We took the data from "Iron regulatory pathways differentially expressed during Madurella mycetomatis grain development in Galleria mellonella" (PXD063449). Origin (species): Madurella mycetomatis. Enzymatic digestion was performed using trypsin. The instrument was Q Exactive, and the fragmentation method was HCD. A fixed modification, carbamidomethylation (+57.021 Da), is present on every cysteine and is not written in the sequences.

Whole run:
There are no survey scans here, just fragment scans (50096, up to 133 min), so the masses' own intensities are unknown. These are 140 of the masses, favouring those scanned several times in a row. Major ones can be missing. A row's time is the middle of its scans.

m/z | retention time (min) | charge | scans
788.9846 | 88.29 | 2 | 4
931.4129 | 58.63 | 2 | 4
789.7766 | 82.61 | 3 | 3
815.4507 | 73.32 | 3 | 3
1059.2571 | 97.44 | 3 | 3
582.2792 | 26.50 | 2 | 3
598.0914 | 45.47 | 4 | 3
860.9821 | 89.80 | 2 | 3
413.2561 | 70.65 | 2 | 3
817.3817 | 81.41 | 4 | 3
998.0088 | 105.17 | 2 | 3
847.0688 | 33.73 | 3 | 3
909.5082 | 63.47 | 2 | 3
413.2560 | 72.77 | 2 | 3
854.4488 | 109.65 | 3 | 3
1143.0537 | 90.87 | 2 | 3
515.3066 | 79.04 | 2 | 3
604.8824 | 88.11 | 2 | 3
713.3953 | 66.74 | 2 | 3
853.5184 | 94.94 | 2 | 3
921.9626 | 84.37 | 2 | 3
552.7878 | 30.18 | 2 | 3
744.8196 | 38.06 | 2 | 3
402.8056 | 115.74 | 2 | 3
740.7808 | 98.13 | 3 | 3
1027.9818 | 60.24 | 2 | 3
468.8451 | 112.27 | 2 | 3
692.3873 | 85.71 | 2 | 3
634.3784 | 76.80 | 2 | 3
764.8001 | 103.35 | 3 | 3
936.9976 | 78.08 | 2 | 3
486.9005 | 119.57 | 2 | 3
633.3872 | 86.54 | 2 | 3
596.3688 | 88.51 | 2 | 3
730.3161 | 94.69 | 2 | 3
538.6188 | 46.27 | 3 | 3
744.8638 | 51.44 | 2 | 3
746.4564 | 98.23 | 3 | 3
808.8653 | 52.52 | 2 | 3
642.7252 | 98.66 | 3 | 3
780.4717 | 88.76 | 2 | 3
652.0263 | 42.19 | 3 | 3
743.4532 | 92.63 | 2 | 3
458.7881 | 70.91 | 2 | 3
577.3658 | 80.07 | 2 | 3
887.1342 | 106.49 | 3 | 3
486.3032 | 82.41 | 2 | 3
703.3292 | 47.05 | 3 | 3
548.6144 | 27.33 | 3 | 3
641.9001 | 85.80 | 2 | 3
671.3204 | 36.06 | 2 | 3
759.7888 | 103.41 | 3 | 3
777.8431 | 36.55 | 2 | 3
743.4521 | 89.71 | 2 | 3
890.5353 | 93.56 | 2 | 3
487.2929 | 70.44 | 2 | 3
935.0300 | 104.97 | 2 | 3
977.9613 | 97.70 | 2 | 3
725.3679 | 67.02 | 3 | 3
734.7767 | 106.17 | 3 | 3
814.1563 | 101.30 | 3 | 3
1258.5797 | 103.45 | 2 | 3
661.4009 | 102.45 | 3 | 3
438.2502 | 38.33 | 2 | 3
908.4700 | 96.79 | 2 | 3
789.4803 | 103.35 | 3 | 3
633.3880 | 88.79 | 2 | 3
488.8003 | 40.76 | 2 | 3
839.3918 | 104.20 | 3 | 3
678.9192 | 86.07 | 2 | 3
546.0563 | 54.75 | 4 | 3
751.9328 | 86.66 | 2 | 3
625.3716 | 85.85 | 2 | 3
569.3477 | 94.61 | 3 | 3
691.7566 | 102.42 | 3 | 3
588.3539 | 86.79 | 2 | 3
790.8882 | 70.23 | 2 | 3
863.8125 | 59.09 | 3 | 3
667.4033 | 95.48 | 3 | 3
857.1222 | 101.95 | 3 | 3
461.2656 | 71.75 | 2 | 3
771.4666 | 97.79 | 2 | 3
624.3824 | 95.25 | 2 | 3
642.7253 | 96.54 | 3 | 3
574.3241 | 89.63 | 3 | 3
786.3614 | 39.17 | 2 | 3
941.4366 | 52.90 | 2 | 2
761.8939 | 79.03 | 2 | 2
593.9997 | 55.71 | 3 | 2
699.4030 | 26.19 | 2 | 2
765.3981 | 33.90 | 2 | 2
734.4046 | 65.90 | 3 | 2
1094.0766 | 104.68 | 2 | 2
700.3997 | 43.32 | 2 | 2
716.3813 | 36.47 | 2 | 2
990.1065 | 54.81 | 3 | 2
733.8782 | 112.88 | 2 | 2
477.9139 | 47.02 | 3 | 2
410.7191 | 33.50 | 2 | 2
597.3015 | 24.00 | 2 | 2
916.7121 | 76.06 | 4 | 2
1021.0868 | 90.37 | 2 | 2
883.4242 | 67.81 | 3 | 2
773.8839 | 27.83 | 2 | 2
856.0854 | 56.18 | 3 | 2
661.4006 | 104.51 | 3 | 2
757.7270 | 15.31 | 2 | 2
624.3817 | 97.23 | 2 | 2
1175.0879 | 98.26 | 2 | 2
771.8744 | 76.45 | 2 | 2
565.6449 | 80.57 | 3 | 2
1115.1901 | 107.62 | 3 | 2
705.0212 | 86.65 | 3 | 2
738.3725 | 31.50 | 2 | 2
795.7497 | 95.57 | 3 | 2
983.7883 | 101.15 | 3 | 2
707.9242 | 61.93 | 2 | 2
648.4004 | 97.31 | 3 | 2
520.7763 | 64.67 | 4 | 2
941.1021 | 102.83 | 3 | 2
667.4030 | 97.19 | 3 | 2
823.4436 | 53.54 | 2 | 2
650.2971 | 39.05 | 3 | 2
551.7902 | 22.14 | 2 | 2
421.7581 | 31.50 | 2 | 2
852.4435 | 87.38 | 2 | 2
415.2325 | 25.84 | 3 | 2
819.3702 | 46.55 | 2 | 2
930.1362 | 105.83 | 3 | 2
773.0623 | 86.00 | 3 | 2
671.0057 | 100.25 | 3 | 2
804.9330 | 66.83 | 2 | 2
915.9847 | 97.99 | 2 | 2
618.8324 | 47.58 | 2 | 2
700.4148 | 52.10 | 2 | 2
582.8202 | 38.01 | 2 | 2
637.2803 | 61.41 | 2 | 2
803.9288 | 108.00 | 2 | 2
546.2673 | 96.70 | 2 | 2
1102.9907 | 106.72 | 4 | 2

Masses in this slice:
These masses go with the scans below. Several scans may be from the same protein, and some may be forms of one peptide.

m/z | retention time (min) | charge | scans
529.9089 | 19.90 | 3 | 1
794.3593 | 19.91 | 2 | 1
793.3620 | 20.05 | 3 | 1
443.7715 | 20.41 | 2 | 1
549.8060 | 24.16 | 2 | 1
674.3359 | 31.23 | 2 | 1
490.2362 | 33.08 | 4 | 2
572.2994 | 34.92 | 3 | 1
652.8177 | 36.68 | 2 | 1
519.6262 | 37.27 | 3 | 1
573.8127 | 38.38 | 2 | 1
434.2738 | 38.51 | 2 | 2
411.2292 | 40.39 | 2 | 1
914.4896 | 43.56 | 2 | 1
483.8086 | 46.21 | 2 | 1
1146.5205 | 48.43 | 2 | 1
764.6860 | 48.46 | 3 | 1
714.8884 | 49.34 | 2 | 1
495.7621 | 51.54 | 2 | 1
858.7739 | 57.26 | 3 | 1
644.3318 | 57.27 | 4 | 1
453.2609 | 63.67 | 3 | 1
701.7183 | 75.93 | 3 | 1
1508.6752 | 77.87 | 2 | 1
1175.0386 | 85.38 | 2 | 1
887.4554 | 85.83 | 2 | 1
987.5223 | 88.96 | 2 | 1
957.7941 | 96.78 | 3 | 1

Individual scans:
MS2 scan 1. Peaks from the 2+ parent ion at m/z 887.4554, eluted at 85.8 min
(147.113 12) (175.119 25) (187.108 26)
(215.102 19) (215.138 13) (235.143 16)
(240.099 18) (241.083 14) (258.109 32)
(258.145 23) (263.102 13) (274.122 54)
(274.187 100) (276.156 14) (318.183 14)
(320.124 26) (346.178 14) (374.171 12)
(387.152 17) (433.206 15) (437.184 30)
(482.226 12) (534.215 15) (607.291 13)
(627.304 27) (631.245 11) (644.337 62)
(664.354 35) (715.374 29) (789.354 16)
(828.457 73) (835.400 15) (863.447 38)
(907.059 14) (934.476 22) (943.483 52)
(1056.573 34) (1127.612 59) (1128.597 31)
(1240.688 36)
Rank 1: DVDGFLALDLAPGTDVR
Match confidence: 99%
Labelled peaks:
y1	175.119
a2	187.108
b2	215.102
y2	274.187
int. GFL	318.183
int. DGF	320.124
b4	387.152
int. DGFL	433.206
b5	534.215
y6-17	627.304
y6	644.337
y7	715.374
y8	828.457
y9	943.483
y10	1056.573
y11	1127.612
y12	1240.688

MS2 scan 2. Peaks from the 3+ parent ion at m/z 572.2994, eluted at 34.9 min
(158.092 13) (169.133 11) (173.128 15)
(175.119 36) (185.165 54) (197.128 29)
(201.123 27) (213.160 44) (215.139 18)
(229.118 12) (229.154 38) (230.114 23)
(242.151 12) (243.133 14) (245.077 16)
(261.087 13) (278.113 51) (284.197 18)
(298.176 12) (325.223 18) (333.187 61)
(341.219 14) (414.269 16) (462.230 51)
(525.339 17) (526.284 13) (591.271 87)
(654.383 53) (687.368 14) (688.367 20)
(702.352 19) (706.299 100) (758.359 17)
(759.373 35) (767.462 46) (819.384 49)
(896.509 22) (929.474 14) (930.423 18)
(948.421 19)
Rank 1: KPVTVELELDEEGTR
Match confidence: 99%
Labelled peaks:
y1-17	158.092
int. PV-28	169.133
int. VT-28	173.128
y1	175.119
int. PV	197.128
int. VT	201.123
int. EL-28	215.139
int. VE	229.118
int. EL	243.133
int. DE	245.077
int. PVT	298.176
b3	325.223
y3	333.187
y4	462.230
b5	525.339
int. PVTVE	526.284
y5	591.271
b6	654.383
y6	706.299
b7	767.462
y7	819.384
b8	896.509
y8-18	930.423
y8	948.421

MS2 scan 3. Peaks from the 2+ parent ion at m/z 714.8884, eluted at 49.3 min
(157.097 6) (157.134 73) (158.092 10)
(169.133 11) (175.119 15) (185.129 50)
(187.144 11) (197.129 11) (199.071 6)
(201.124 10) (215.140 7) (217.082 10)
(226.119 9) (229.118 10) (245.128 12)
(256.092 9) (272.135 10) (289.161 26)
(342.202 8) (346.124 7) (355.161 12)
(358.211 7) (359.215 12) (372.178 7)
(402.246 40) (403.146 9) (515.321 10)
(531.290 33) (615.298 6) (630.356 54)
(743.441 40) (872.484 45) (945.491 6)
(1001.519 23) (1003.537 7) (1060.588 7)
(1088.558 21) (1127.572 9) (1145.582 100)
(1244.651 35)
Rank 1: AIVGSEEIVEIGGR
Match confidence: 99%
Labelled peaks:
int. VG	157.097
a2	157.134
y1-17	158.092
y1	175.119
b2	185.129
int. SE-18	199.071
int. VE-28	201.124
int. SE	217.082
int. VE	229.118
y3-17	272.135
y3	289.161
int. EIV	342.202
int. SEE	346.124
int. EEI	372.178
y4	402.246
int. GSEE	403.146
y5	531.290
y6	630.356
y7	743.441
y8	872.484
y9	1001.519
y10	1088.558
y11-18	1127.572
y11	1145.582
y12	1244.651

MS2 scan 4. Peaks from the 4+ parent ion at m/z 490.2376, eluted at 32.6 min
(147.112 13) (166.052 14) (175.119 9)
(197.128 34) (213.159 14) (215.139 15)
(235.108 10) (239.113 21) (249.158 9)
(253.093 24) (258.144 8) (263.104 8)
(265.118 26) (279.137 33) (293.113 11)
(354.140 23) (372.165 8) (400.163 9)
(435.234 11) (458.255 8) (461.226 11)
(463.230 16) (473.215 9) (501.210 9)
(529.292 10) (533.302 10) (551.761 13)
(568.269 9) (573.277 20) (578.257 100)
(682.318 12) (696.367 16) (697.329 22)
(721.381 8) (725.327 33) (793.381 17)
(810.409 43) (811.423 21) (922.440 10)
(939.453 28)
Rank 1: EITHDFLYENYRTEK
Match confidence: 99%
Labelled peaks:
y1	147.112
a2	215.139
int. DF-28	235.108
int. TH	239.113
int. HD	253.093
y2-18	258.144
int. DF	263.104
int. YE-28	265.118
int. YE	293.113
int. THD	354.140
int. HDF	400.163
y7-18^2+	461.226
b4-18	463.230
int. THDF	501.210
y4	533.302
y8^2+	551.761
b5-18	578.257
y5	696.367
b6-18	725.327
y6-17	793.381
y6	810.409
y7	939.453

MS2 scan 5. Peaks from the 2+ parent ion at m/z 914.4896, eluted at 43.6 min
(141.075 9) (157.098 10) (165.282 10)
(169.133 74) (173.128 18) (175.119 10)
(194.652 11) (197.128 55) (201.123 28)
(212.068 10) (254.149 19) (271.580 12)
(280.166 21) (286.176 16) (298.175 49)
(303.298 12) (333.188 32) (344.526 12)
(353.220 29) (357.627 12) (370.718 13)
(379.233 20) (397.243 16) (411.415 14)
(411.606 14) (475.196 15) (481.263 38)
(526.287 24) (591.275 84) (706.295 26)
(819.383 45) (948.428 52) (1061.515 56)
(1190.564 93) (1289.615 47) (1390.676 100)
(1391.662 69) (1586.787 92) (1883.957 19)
Against scan 2, the neutral mass is about 113.09 Da heavier. Shared peaks include scan 2's y1, y3, y5, y6, y7 and y8.
Rank 1: IKPVTVELELDEEGTR
Match confidence: 99%
Labelled peaks:
int. PV-28	169.133
int. VT-28	173.128
y1	175.119
int. PV	197.128
int. VT	201.123
int. PVT-18	280.166
int. PVT	298.175
y3	333.188
int. PVTV	397.243
int. PVTVE	526.287
y5	591.275
y6	706.295
y7	819.383
y8	948.428
y9	1061.515
y10	1190.564
y11	1289.615
y12	1390.676
y14	1586.787

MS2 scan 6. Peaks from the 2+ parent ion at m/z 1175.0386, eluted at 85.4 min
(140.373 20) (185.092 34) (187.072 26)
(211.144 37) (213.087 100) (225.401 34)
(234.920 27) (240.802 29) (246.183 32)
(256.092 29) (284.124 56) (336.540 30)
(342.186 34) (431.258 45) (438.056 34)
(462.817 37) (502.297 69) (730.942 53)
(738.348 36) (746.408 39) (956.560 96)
Rank 1: GFDPDAEDDSGWTPLMIAANVK
Match confidence: 60%
Labelled peaks:
y2	246.183
int. PDA	284.124
int. PLM	342.186
y4	431.258
y5	502.297
y7	746.408
y9	956.560

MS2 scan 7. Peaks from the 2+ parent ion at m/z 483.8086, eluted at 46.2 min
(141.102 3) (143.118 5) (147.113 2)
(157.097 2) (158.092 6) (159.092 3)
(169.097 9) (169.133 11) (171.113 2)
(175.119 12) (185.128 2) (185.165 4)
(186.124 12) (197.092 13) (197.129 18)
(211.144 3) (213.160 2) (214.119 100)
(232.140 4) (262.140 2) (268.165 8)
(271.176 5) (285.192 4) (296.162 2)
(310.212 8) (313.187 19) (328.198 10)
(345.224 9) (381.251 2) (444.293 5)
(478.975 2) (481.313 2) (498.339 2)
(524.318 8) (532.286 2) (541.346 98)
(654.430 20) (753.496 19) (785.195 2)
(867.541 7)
Rank 1: VNVIPVIGR
Match confidence: 99%
Labelled peaks:
int. IG-28	143.118
y1-17	158.092
int. PV-28	169.133
int. IG	171.113
y1	175.119
int. VI-28	185.165
a2	186.124
b2-17	197.092
int. PV	197.129
int. IP	211.144
int. VI	213.160
b2	214.119
y2	232.140
y5^2+	271.176
a3	285.192
b3-17	296.162
int. VIP	310.212
b3	313.187
y3-17	328.198
y3	345.224
y4	444.293
y5-17	524.318
y5	541.346
y6	654.430
y7	753.496
y8	867.541

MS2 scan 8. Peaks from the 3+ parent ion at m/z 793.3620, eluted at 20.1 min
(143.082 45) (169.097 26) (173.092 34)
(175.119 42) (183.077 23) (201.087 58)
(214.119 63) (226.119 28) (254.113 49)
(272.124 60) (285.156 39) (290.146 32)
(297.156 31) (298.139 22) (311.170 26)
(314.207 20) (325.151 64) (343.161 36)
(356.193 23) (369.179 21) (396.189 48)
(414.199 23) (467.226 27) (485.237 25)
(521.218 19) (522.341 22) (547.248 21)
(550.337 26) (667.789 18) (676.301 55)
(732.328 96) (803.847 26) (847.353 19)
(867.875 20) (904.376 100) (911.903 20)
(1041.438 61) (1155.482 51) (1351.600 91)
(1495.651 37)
Rank 1: EAAAAAAAQQGSPVNHGDANGAEDR
Match confidence: 99%
Labelled peaks:
int. AA	143.082
a2	173.092
y1	175.119
b2-18	183.077
b2	201.087
int. VN	214.119
b3-18	254.113
b3	272.124
int. AAAA	285.156
y2	290.146
int. PVN	311.170
b4-18	325.151
b4	343.161
b5-18	396.189
b5	414.199
b6-18	467.226
b6	485.237
y10^2+	521.218
y5	547.248
y13-17^2+	667.789
y13^2+	676.301
y7	732.328
y16-17^2+	803.847
y8	847.353
y17-17^2+	867.875
y9	904.376
y18^2+	911.903
y10	1041.438
y11	1155.482
y13	1351.600
y15	1495.651

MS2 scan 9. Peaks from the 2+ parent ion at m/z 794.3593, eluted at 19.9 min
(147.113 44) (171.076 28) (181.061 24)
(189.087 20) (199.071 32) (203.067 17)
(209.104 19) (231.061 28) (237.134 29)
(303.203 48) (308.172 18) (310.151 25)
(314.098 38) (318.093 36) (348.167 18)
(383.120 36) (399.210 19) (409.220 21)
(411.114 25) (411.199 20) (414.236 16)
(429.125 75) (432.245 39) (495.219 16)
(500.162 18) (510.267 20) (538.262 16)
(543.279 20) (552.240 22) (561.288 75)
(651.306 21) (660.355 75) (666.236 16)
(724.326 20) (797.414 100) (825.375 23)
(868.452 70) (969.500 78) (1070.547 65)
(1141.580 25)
Rank 1: ESDDATTAHVEEGVK
Match confidence: 99%
Labelled peaks:
y1	147.113
a2	189.087
b2-18	199.071
int. SD	203.067
int. AH	209.104
int. DD	231.061
int. HV	237.134
y3	303.203
int. AHV	308.172
int. TAH	310.151
b3-18	314.098
int. SDD	318.093
y7^2+	399.210
int. TAHV	409.220
int. TTAH	411.199
y4-18	414.236
b4-18	429.125
y4	432.245
int. HVEE	495.219
b5-18	500.162
y5-18	543.279
y5	561.288
y6	660.355
y7	797.414
y8	868.452
y9	969.500
y10	1070.547
y11	1141.580

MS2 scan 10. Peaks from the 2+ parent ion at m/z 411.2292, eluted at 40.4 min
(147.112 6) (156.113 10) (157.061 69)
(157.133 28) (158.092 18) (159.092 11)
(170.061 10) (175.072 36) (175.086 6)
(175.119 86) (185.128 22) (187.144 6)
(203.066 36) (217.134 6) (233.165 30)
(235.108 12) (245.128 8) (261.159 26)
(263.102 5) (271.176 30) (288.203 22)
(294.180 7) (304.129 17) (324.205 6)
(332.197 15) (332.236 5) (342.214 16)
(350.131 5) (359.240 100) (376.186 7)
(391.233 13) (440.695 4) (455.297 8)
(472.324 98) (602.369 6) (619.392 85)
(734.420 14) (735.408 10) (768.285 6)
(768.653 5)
Rank 1: SDFLAIR
Match confidence: 99%
Labelled peaks:
int. LA-28	157.133
y1-17	158.092
a2	175.072
y1	175.119
int. LA	185.128
b2	203.066
int. FL-28	233.165
int. DF-28	235.108
int. FL	261.159
int. DF	263.102
y2-17	271.176
y2	288.203
int. FLA	332.197
y3-17	342.214
b3	350.131
y3	359.240
int. DFL	376.186
y4-17	455.297
y4	472.324
y5-17	602.369
y5	619.392
y6	734.420

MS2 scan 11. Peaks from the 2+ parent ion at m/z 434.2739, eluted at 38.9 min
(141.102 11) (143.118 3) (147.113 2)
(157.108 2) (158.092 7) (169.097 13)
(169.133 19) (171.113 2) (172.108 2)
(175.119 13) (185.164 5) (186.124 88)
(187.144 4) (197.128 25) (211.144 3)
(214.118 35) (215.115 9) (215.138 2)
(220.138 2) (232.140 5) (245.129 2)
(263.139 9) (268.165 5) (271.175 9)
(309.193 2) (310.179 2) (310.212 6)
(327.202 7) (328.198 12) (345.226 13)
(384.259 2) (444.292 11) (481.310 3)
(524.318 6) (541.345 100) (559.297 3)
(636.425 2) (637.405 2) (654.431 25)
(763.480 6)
Compared with scan 7, the neutral mass is about 99.07 Da lighter. Recurring here: scan 7's y1, y2, y3, y4, y5, y5^2+ and y6. Moved by the same mass: scan 7's b3 to 214.118 (b2 here).
Rank 1: NVIPVIGR
Match confidence: 99%
Labelled peaks:
int. IG-28	143.118
y1-18	157.108
y1-17	158.092
int. PV-28	169.133
int. IG	171.113
y1	175.119
a2	186.124
int. PV	197.128
int. IP	211.144
b2	214.118
y2-17	215.115
y2	232.140
y5^2+	271.175
b3-18	309.193
b3-17	310.179
int. VIP	310.212
b3	327.202
y3-17	328.198
y3	345.226
y4	444.292
y5-17	524.318
y5	541.345
y6-17	637.405
y6	654.431

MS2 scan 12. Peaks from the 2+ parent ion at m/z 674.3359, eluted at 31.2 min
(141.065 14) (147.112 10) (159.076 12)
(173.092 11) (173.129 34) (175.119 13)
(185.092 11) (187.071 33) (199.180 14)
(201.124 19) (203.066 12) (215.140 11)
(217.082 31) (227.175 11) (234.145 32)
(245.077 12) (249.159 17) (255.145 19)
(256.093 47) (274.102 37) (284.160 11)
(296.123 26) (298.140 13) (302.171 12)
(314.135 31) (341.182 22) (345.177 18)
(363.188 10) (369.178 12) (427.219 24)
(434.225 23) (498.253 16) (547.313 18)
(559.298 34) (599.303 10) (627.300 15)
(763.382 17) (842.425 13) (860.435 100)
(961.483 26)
Rank 1: ADSLTPSELAESK
Match confidence: 99%
Labelled peaks:
y1	147.112
a2	159.076
int. SL-28	173.129
int. PS	185.092
b2	187.071
int. SL	201.124
int. DS	203.066
int. LT	215.140
int. SE	217.082
y2	234.145
b3-18	256.093
b3	274.102
int. SLT-18	284.160
int. PSE-18	296.123
int. SLT	302.171
int. PSE	314.135
y3-18	345.177
y3	363.188
b4-18	369.178
int. PSEL	427.219
y4	434.225
int. PSELA	498.253
y5	547.313
int. PSELAE	627.300
y7	763.382
y8-18	842.425
y8	860.435
y9	961.483

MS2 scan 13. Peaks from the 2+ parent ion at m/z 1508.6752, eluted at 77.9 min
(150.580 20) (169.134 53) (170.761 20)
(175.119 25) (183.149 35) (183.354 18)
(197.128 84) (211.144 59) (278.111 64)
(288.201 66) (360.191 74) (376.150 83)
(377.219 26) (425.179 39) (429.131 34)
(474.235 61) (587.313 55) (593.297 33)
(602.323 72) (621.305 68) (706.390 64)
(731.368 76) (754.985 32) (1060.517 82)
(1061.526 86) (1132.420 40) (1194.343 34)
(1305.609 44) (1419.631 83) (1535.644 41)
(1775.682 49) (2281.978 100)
Rank 1: IPVYNFPYDIEEDDEDTVEENAELR as its M+2 isotope
Match confidence: 90%
Labelled peaks:
y1	175.119
a2	183.149
b2	211.144
y2	288.201
int. PVY	360.191
int. PYD	376.150
int. YNF	425.179
int. PVYN	474.235
b5	587.313
y5	602.323
int. PVYNF	621.305
y6	731.368
y9	1060.517
y9 13C	1061.526
y12	1419.631
y15-17	1775.682

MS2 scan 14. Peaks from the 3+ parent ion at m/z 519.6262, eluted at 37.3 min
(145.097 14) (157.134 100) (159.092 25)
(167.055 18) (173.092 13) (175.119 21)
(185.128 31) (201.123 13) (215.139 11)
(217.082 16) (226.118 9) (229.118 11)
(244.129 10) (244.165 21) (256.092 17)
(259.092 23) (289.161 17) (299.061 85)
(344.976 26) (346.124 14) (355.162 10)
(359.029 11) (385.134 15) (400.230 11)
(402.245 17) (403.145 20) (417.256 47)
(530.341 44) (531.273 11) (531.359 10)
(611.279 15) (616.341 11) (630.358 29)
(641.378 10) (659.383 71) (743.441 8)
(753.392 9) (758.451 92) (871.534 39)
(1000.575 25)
Against scan 3, this peptide measures about 128.09 Da heavier. Recurring here: that scan's b2. Moved by the same mass: that scan's y3 to 417.256 (y4 here), y4 to 530.341 (y5 here), y5 to 659.383 (y6 here), y6 to 758.451 (y7 here), y7 to 871.534 (y8 here).
Rank 1: AIVGSEEIVEIGGRK
Match confidence: 99%
Labelled peaks:
a2	157.134
b2	185.128
int. VE-28	201.123
int. SE	217.082
int. VGS-18	226.118
int. VE	229.118
int. VGS	244.129
int. EE	259.092
int. SEE	346.124
y4-17	400.230
int. GSEE	403.145
y4	417.256
y5	530.341
y6-18	641.378
y6	659.383
y7	758.451
y8	871.534
y9	1000.575

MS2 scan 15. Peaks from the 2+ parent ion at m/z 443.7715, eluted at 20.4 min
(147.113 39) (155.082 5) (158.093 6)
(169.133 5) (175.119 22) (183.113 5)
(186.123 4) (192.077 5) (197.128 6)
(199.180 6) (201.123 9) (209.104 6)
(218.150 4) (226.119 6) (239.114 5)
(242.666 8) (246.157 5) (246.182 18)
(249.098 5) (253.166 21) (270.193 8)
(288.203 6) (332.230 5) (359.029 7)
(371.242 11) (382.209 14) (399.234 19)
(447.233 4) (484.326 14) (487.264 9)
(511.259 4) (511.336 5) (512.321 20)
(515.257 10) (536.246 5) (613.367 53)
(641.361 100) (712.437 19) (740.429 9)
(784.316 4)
Rank 1: LREIEVK
Match confidence: 70%
Labelled peaks:
y1	147.113
y2	246.182
b2-17	253.166
b2	270.193
a3	371.242
b3-17	382.209
b3	399.234
a4	484.326
b4	512.321
a5	613.367
b5	641.361
a6	712.437
b6	740.429

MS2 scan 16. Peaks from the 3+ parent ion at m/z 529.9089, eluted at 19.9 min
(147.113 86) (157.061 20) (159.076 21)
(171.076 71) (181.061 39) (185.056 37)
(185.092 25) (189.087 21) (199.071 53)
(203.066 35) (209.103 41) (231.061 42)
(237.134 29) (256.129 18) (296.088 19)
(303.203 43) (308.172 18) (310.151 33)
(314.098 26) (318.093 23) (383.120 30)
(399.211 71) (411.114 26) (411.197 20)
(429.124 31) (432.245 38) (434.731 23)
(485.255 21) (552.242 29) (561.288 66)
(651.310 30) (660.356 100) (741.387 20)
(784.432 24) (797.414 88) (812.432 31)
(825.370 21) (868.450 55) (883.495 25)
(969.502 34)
Same neutral mass as scan 9, at another charge and at about the same time. Shared peaks include that scan's y3, y4, y5, y6, y7, y7^2+, y8 and y9.
Rank 1: ESDDATTAHVEEGVK
Match confidence: 99%
Labelled peaks:
y1	147.113
int. SD-18	185.056
a2	189.087
b2-18	199.071
int. SD	203.066
int. AH	209.103
int. DD	231.061
int. HV	237.134
y3	303.203
int. AHV	308.172
int. TAH	310.151
b3-18	314.098
int. SDD	318.093
y7^2+	399.211
int. TTAH	411.197
b4-18	429.124
y4	432.245
y8^2+	434.731
y9^2+	485.255
y5	561.288
y6	660.356
y7	797.414
y8	868.450
y9	969.502

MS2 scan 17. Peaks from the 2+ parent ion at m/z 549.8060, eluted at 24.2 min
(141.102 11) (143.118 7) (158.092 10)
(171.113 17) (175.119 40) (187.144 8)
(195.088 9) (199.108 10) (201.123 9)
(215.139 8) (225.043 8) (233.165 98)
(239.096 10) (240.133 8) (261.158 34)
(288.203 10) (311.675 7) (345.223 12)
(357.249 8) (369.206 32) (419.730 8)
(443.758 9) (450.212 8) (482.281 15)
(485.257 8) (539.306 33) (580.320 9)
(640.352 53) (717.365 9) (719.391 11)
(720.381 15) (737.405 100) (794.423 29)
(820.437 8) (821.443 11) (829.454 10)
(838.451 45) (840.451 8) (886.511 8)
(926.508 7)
Rank 1: FITPTGHGLR
Match confidence: 99%
Labelled peaks:
int. GL-28	143.118
y1-17	158.092
int. GL	171.113
y1	175.119
int. IT-28	187.144
int. GH	195.088
int. TP	199.108
int. IT	215.139
a2	233.165
b2	261.158
y2	288.203
y6-18^2+	311.675
y3	345.223
y7^2+	369.206
y8^2+	419.730
int. PTGHG	450.212
y4	482.281
y5	539.306
y6	640.352
y7-18	719.391
y7-17	720.381
y7	737.405
y8-18	820.437
y8	838.451

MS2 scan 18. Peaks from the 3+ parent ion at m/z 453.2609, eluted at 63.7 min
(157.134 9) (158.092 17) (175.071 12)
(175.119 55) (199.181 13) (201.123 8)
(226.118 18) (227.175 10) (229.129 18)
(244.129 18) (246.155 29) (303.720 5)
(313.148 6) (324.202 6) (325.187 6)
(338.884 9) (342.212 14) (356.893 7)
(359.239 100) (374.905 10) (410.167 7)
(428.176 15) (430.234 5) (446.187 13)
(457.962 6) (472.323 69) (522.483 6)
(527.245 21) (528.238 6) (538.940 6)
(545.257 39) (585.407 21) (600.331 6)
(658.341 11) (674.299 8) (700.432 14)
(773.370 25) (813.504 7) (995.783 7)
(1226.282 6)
Rank 1: DSDKVIDILLAR
Match confidence: 98%
Labelled peaks:
y1-17	158.092
a2	175.071
y1	175.119
int. IL-28	199.181
int. IL	227.175
y2-17	229.129
int. DK	244.129
y2	246.155
y3-17	342.212
y3	359.239
b4-18	428.176
b4	446.187
y4	472.323
b5-18	527.245
b5	545.257
y5	585.407
b6	658.341
y6	700.432
b7	773.370

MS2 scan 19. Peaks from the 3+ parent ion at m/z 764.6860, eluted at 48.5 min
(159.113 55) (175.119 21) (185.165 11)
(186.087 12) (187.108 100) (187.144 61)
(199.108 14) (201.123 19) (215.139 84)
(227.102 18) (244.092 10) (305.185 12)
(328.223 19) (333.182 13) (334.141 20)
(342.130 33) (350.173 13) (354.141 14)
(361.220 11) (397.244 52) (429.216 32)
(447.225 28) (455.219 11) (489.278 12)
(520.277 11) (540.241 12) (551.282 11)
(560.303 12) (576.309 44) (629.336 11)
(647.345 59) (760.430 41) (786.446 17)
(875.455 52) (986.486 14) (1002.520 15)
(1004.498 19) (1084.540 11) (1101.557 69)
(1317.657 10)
Rank 1: SVEGGAGVDSSMNPEDLASQSVR
Match confidence: 90%
Labelled peaks:
a2	159.113
y1	175.119
int. GGA	186.087
b2	187.108
int. PE-28	199.108
int. PE	227.102
int. EGG	244.092
int. PED	342.130
y3	361.220
y4	489.278
b7-18	540.241
y10^2+	551.282
y5	576.309
y6-18	629.336
y6	647.345
y7	760.430
y8	875.455
y9-18	986.486
y9	1004.498
y10-17	1084.540
y10	1101.557

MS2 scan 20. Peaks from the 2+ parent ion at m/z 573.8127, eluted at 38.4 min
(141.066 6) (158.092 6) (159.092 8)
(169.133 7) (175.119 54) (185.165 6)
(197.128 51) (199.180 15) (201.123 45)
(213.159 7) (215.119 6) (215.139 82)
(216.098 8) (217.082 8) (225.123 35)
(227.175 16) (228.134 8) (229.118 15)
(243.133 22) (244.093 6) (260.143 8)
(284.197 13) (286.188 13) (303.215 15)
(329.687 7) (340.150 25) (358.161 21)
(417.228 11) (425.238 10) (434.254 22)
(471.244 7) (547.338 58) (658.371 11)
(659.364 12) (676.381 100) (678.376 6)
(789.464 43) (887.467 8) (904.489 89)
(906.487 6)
Rank 1: ELDIELMKR
Match confidence: 99%
Labelled peaks:
y1-17	158.092
y1	175.119
int. LD-28	201.123
a2	215.139
b2-18	225.123
int. LD	229.118
b2	243.133
int. MK	260.143
y2-17	286.188
y2	303.215
y5-18^2+	329.687
b3-18	340.150
b3	358.161
y3-17	417.228
y3	434.254
b4	471.244
y4	547.338
y5-18	658.371
y5	676.381
y6	789.464
y7-17	887.467
y7	904.489

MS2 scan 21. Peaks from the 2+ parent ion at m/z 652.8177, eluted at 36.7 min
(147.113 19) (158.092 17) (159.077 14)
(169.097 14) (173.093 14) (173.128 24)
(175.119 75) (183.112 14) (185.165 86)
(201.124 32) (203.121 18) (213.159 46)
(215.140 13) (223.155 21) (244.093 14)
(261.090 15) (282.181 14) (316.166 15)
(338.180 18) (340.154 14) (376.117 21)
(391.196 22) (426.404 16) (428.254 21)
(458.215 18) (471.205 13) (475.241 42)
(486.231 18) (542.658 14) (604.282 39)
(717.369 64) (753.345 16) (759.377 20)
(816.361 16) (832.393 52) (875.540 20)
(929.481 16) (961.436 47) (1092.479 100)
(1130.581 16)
Rank 1: LVMEDIEHYR
Match confidence: 99%
Labelled peaks:
y1-17	158.092
y1	175.119
a2	185.165
b2	213.159
int. ME	261.090
y2	338.180
int. MED	376.117
y3-17	458.215
y3	475.241
y4	604.282
y5	717.369
y6	832.393
y7	961.436
y8	1092.479

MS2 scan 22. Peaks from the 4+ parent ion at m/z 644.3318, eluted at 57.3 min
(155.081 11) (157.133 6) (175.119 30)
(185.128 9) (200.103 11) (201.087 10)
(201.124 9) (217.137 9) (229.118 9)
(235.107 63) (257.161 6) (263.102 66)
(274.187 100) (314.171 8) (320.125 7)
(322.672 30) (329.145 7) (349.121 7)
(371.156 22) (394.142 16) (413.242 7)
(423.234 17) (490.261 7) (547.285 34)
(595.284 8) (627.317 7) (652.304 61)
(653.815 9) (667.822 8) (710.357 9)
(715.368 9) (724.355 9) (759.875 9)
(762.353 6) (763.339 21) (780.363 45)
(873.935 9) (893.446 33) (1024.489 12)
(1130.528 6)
Compared with scan 1, this peptide measures about 800.40 Da heavier. The peaks in common include scan 1's y1, y2 and y7.
Rank 1: AGAETDKKDVDGFLALDLAPGTDVR
Match confidence: 99%
Labelled peaks:
y1	175.119
b3	200.103
y2-17	257.161
y2	274.187
int. DGF	320.125
y6^2+	322.672
b4	329.145
int. PGTD	371.156
int. LALD	413.242
y4	490.261
y5	547.285
y6-17	627.317
b13^2+	667.822
y7	715.368
b14^2+	724.355
b15^2+	759.875
b17^2+	873.935
b11	1130.528

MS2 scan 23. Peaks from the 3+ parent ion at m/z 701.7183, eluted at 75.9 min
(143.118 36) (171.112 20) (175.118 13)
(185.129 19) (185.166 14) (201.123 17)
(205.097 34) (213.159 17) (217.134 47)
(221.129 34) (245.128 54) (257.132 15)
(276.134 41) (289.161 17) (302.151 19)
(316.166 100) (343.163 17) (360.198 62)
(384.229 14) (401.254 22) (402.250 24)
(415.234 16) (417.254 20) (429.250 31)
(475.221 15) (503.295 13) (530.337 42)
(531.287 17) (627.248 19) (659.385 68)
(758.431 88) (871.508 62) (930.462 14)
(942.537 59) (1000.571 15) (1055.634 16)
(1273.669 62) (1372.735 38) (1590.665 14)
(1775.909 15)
Rank 1: GLMPFAIVGSEEIVEIGGRK as its M+1 isotope
Match confidence: 90%
Labelled peaks:
a2	143.118
b2	171.112
b3	302.151
int. PFA	316.166
y4	417.254
int. PFAI	429.250
y5	530.337
y6	659.385
y9	1000.571
y12	1273.669
y13	1372.735

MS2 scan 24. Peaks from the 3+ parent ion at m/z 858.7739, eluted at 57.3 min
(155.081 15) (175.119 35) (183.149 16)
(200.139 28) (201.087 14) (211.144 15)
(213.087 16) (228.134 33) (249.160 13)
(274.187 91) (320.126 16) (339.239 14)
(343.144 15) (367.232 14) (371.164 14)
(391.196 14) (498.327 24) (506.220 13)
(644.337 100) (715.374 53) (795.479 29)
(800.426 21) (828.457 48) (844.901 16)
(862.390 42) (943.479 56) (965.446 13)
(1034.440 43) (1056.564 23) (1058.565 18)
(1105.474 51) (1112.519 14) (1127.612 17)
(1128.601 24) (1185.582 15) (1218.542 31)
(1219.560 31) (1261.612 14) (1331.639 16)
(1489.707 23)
The same neutral mass as scan 22, at another charge and at about the same time. Shared peaks include scan 22's y1, y2 and y7.
Rank 1: AGAETDKKDVDGFLALDLAPGTDVR
Match confidence: 90%
Labelled peaks:
y1	175.119
y2	274.187
int. DGF	320.126
y6	644.337
y7	715.374
y8	828.457
y9	943.479
y10	1056.564
b11-18	1112.519
y11	1127.612

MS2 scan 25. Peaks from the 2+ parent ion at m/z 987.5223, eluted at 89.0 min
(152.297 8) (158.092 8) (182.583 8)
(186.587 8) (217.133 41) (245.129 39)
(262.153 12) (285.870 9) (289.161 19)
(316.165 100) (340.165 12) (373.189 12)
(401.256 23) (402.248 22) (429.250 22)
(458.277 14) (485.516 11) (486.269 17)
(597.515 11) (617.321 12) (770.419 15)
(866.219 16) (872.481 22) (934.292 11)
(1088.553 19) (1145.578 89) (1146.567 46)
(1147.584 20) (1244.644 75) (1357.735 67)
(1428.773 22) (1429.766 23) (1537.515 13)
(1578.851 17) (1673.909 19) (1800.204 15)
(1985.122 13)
Compared with scan 3, the neutral mass is about 545.27 Da heavier. Shared peaks include scan 3's y3, y4, y8, y10, y11 and y12.
Rank 1: GLMPFAIVGSEEIVEIGGR
Match confidence: 90%
Labelled peaks:
y1-17	158.092
y3	289.161
int. PFA	316.165
y4	402.248
int. PFAI	429.250
b6	617.321
y8	872.481
y10	1088.553
y11	1145.578
y12	1244.644
y13	1357.735
y14	1428.773
y14 13C	1429.766

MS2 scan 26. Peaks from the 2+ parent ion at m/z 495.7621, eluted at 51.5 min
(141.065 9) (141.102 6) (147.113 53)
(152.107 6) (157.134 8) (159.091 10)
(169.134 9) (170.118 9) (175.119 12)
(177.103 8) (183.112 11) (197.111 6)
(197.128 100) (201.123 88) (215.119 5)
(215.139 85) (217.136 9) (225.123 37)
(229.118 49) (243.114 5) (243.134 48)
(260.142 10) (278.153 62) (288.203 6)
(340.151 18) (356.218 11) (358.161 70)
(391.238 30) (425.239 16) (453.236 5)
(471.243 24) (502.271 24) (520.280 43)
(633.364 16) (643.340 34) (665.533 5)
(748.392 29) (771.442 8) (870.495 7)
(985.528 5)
Relative to scan 20, the neutral mass is about 156.10 Da lighter. Shared peaks include scan 20's b2, b3 and b4. Shifted by that mass: that scan's y2 to 147.113 (y1 here), y3 to 278.153 (y2 here), y4 to 391.238 (y3 here), y5 to 520.280 (y4 here), y6 to 633.364 (y5 here).
Rank 1: ELDIELMK
Match confidence: 99%
Labelled peaks:
y1	147.113
int. LD-28	201.123
a2	215.139
b2-18	225.123
int. LD	229.118
b2	243.134
y2-18	260.142
y2	278.153
b3-18	340.151
int. IEL	356.218
b3	358.161
y3	391.238
b4-18	453.236
b4	471.243
y4-18	502.271
y4	520.280
y5	633.364
y6	748.392

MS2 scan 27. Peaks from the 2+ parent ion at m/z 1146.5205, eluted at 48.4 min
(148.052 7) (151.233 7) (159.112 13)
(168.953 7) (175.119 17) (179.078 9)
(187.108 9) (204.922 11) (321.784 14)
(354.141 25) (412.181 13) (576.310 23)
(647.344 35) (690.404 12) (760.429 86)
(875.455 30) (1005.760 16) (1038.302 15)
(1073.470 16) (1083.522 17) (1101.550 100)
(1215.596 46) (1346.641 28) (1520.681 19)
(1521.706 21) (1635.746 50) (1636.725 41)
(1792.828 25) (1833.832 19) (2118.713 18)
The same neutral mass as scan 19, in a different charge state and at about the same time. Shared peaks include that scan's b2, y1, y5, y6, y7, y8 and y10.
Rank 1: SVEGGAGVDSSMNPEDLASQSVR
Match confidence: 99%
Labelled peaks:
a2	159.112
y1	175.119
b2	187.108
b5-18	412.181
y5	576.310
y6	647.344
y7	760.429
y8	875.455
y10-18	1083.522
y10	1101.550
y11	1215.596
y12	1346.641
y14	1520.681
y15	1635.746

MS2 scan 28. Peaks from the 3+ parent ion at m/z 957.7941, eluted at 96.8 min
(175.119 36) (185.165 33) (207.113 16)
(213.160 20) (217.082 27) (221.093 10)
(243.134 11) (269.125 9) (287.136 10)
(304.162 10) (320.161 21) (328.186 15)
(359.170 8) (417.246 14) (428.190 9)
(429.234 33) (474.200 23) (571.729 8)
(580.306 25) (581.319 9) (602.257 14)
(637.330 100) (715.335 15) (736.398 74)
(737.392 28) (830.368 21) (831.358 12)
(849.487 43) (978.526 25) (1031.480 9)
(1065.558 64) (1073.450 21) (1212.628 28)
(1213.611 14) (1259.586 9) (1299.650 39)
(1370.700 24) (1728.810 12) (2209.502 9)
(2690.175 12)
Rank 1: IVDTPGFGDQIDNEASFSEIVGYLER
Match confidence: 99%
Labelled peaks:
y1	175.119
a2	185.165
b2	213.160
int. DT	217.082
int. GY	221.093
int. EI	243.134
y2-17	287.136
y2	304.162
int. VGY	320.161
b3	328.186
int. PGFG	359.170
y3	417.246
b4	429.234
int. PGFGD	474.200
y4	580.306
int. PGFGDQ	602.257
y5	637.330
y6	736.398
y7	849.487
y8	978.526
y9	1065.558
y10	1212.628
y11	1299.650
y12	1370.700
y15	1728.810

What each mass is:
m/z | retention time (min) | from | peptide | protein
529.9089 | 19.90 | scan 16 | ESDDATTAHVEEGVK | Septin spn3 (A0A175WFT3)
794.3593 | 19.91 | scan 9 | ESDDATTAHVEEGVK | Septin spn3 (A0A175WFT3)
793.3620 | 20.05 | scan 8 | EAAAAAAAQQGSPVNHGDANGAEDR | Septin spn3 (A0A175WFT3)
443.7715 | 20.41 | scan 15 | LREIEVK (uncertain) | Septin spn3 (A0A175WFT3), if the peptide is right
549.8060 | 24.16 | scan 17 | FITPTGHGLR | Septin spn3 (A0A175WFT3)
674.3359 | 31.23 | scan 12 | ADSLTPSELAESK | Septin spn3 (A0A175WFT3)
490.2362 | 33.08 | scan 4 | EITHDFLYENYRTEK | Septin spn3 (A0A175WFT3)
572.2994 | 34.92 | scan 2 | KPVTVELELDEEGTR | Septin spn3 (A0A175WFT3)
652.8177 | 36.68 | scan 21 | LVMEDIEHYR | Septin spn3 (A0A175WFT3)
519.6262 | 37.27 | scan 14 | AIVGSEEIVEIGGRK | Septin spn3 (A0A175WFT3)
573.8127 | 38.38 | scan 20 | ELDIELMKR | Septin spn3 (A0A175WFT3)
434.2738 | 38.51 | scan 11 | NVIPVIGR | Septin spn3 (A0A175WFT3)
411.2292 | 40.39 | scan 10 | SDFLAIR | Septin spn3 (A0A175WFT3)
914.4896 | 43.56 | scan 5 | IKPVTVELELDEEGTR | Septin spn3 (A0A175WFT3)
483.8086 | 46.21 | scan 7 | VNVIPVIGR | Septin spn3 (A0A175WFT3)
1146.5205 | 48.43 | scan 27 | SVEGGAGVDSSMNPEDLASQSVR | Septin spn3 (A0A175WFT3)
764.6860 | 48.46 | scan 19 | SVEGGAGVDSSMNPEDLASQSVR | Septin spn3 (A0A175WFT3)
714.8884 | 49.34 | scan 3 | AIVGSEEIVEIGGR | Septin spn3 (A0A175WFT3)
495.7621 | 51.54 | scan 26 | ELDIELMK | Septin spn3 (A0A175WFT3)
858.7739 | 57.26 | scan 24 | AGAETDKKDVDGFLALDLAPGTDVR | Uncharacterized protein (A0A175VW14)
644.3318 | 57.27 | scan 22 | AGAETDKKDVDGFLALDLAPGTDVR | Uncharacterized protein (A0A175VW14)
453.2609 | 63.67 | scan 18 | DSDKVIDILLAR | Uncharacterized protein (A0A175VW14)
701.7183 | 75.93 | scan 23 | GLMPFAIVGSEEIVEIGGRK as its M+1 isotope | Septin spn3 (A0A175WFT3)
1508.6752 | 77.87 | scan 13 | IPVYNFPYDIEEDDEDTVEENAELR as its M+2 isotope | Septin spn3 (A0A175WFT3)
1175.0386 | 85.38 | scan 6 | GFDPDAEDDSGWTPLMIAANVK (uncertain) | Uncharacterized protein (A0A175VW14), if the peptide is right
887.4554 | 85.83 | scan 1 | DVDGFLALDLAPGTDVR | Uncharacterized protein (A0A175VW14)
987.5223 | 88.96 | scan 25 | GLMPFAIVGSEEIVEIGGR | Septin spn3 (A0A175WFT3)
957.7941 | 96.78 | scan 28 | IVDTPGFGDQIDNEASFSEIVGYLER | Septin spn3 (A0A175WFT3)

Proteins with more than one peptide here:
- Scans 1, 18, 22 and 24: 3 peptides of Uncharacterized protein (MMYC01_205895, A0A175VW14). These scans cover residues 85-96 and 198-222 of its 236 residues. Scan 6 may belong here too.
- Scans 2, 3, 4, 5, 7, 8, 9, 10, 11, 12, 13, 14, 16, 17, 19, 20, 21, 23, 25, 26, 27 and 28: 20 peptides of Septin spn3 (MMYC01_201284, A0A175WFT3). These scans cover residues 43-73, 78-103, 132-150, 155-176, 178-232, 251-257, 270-284, 288-310 and 358-382 of its 382 residues. Scan 15 may belong here too.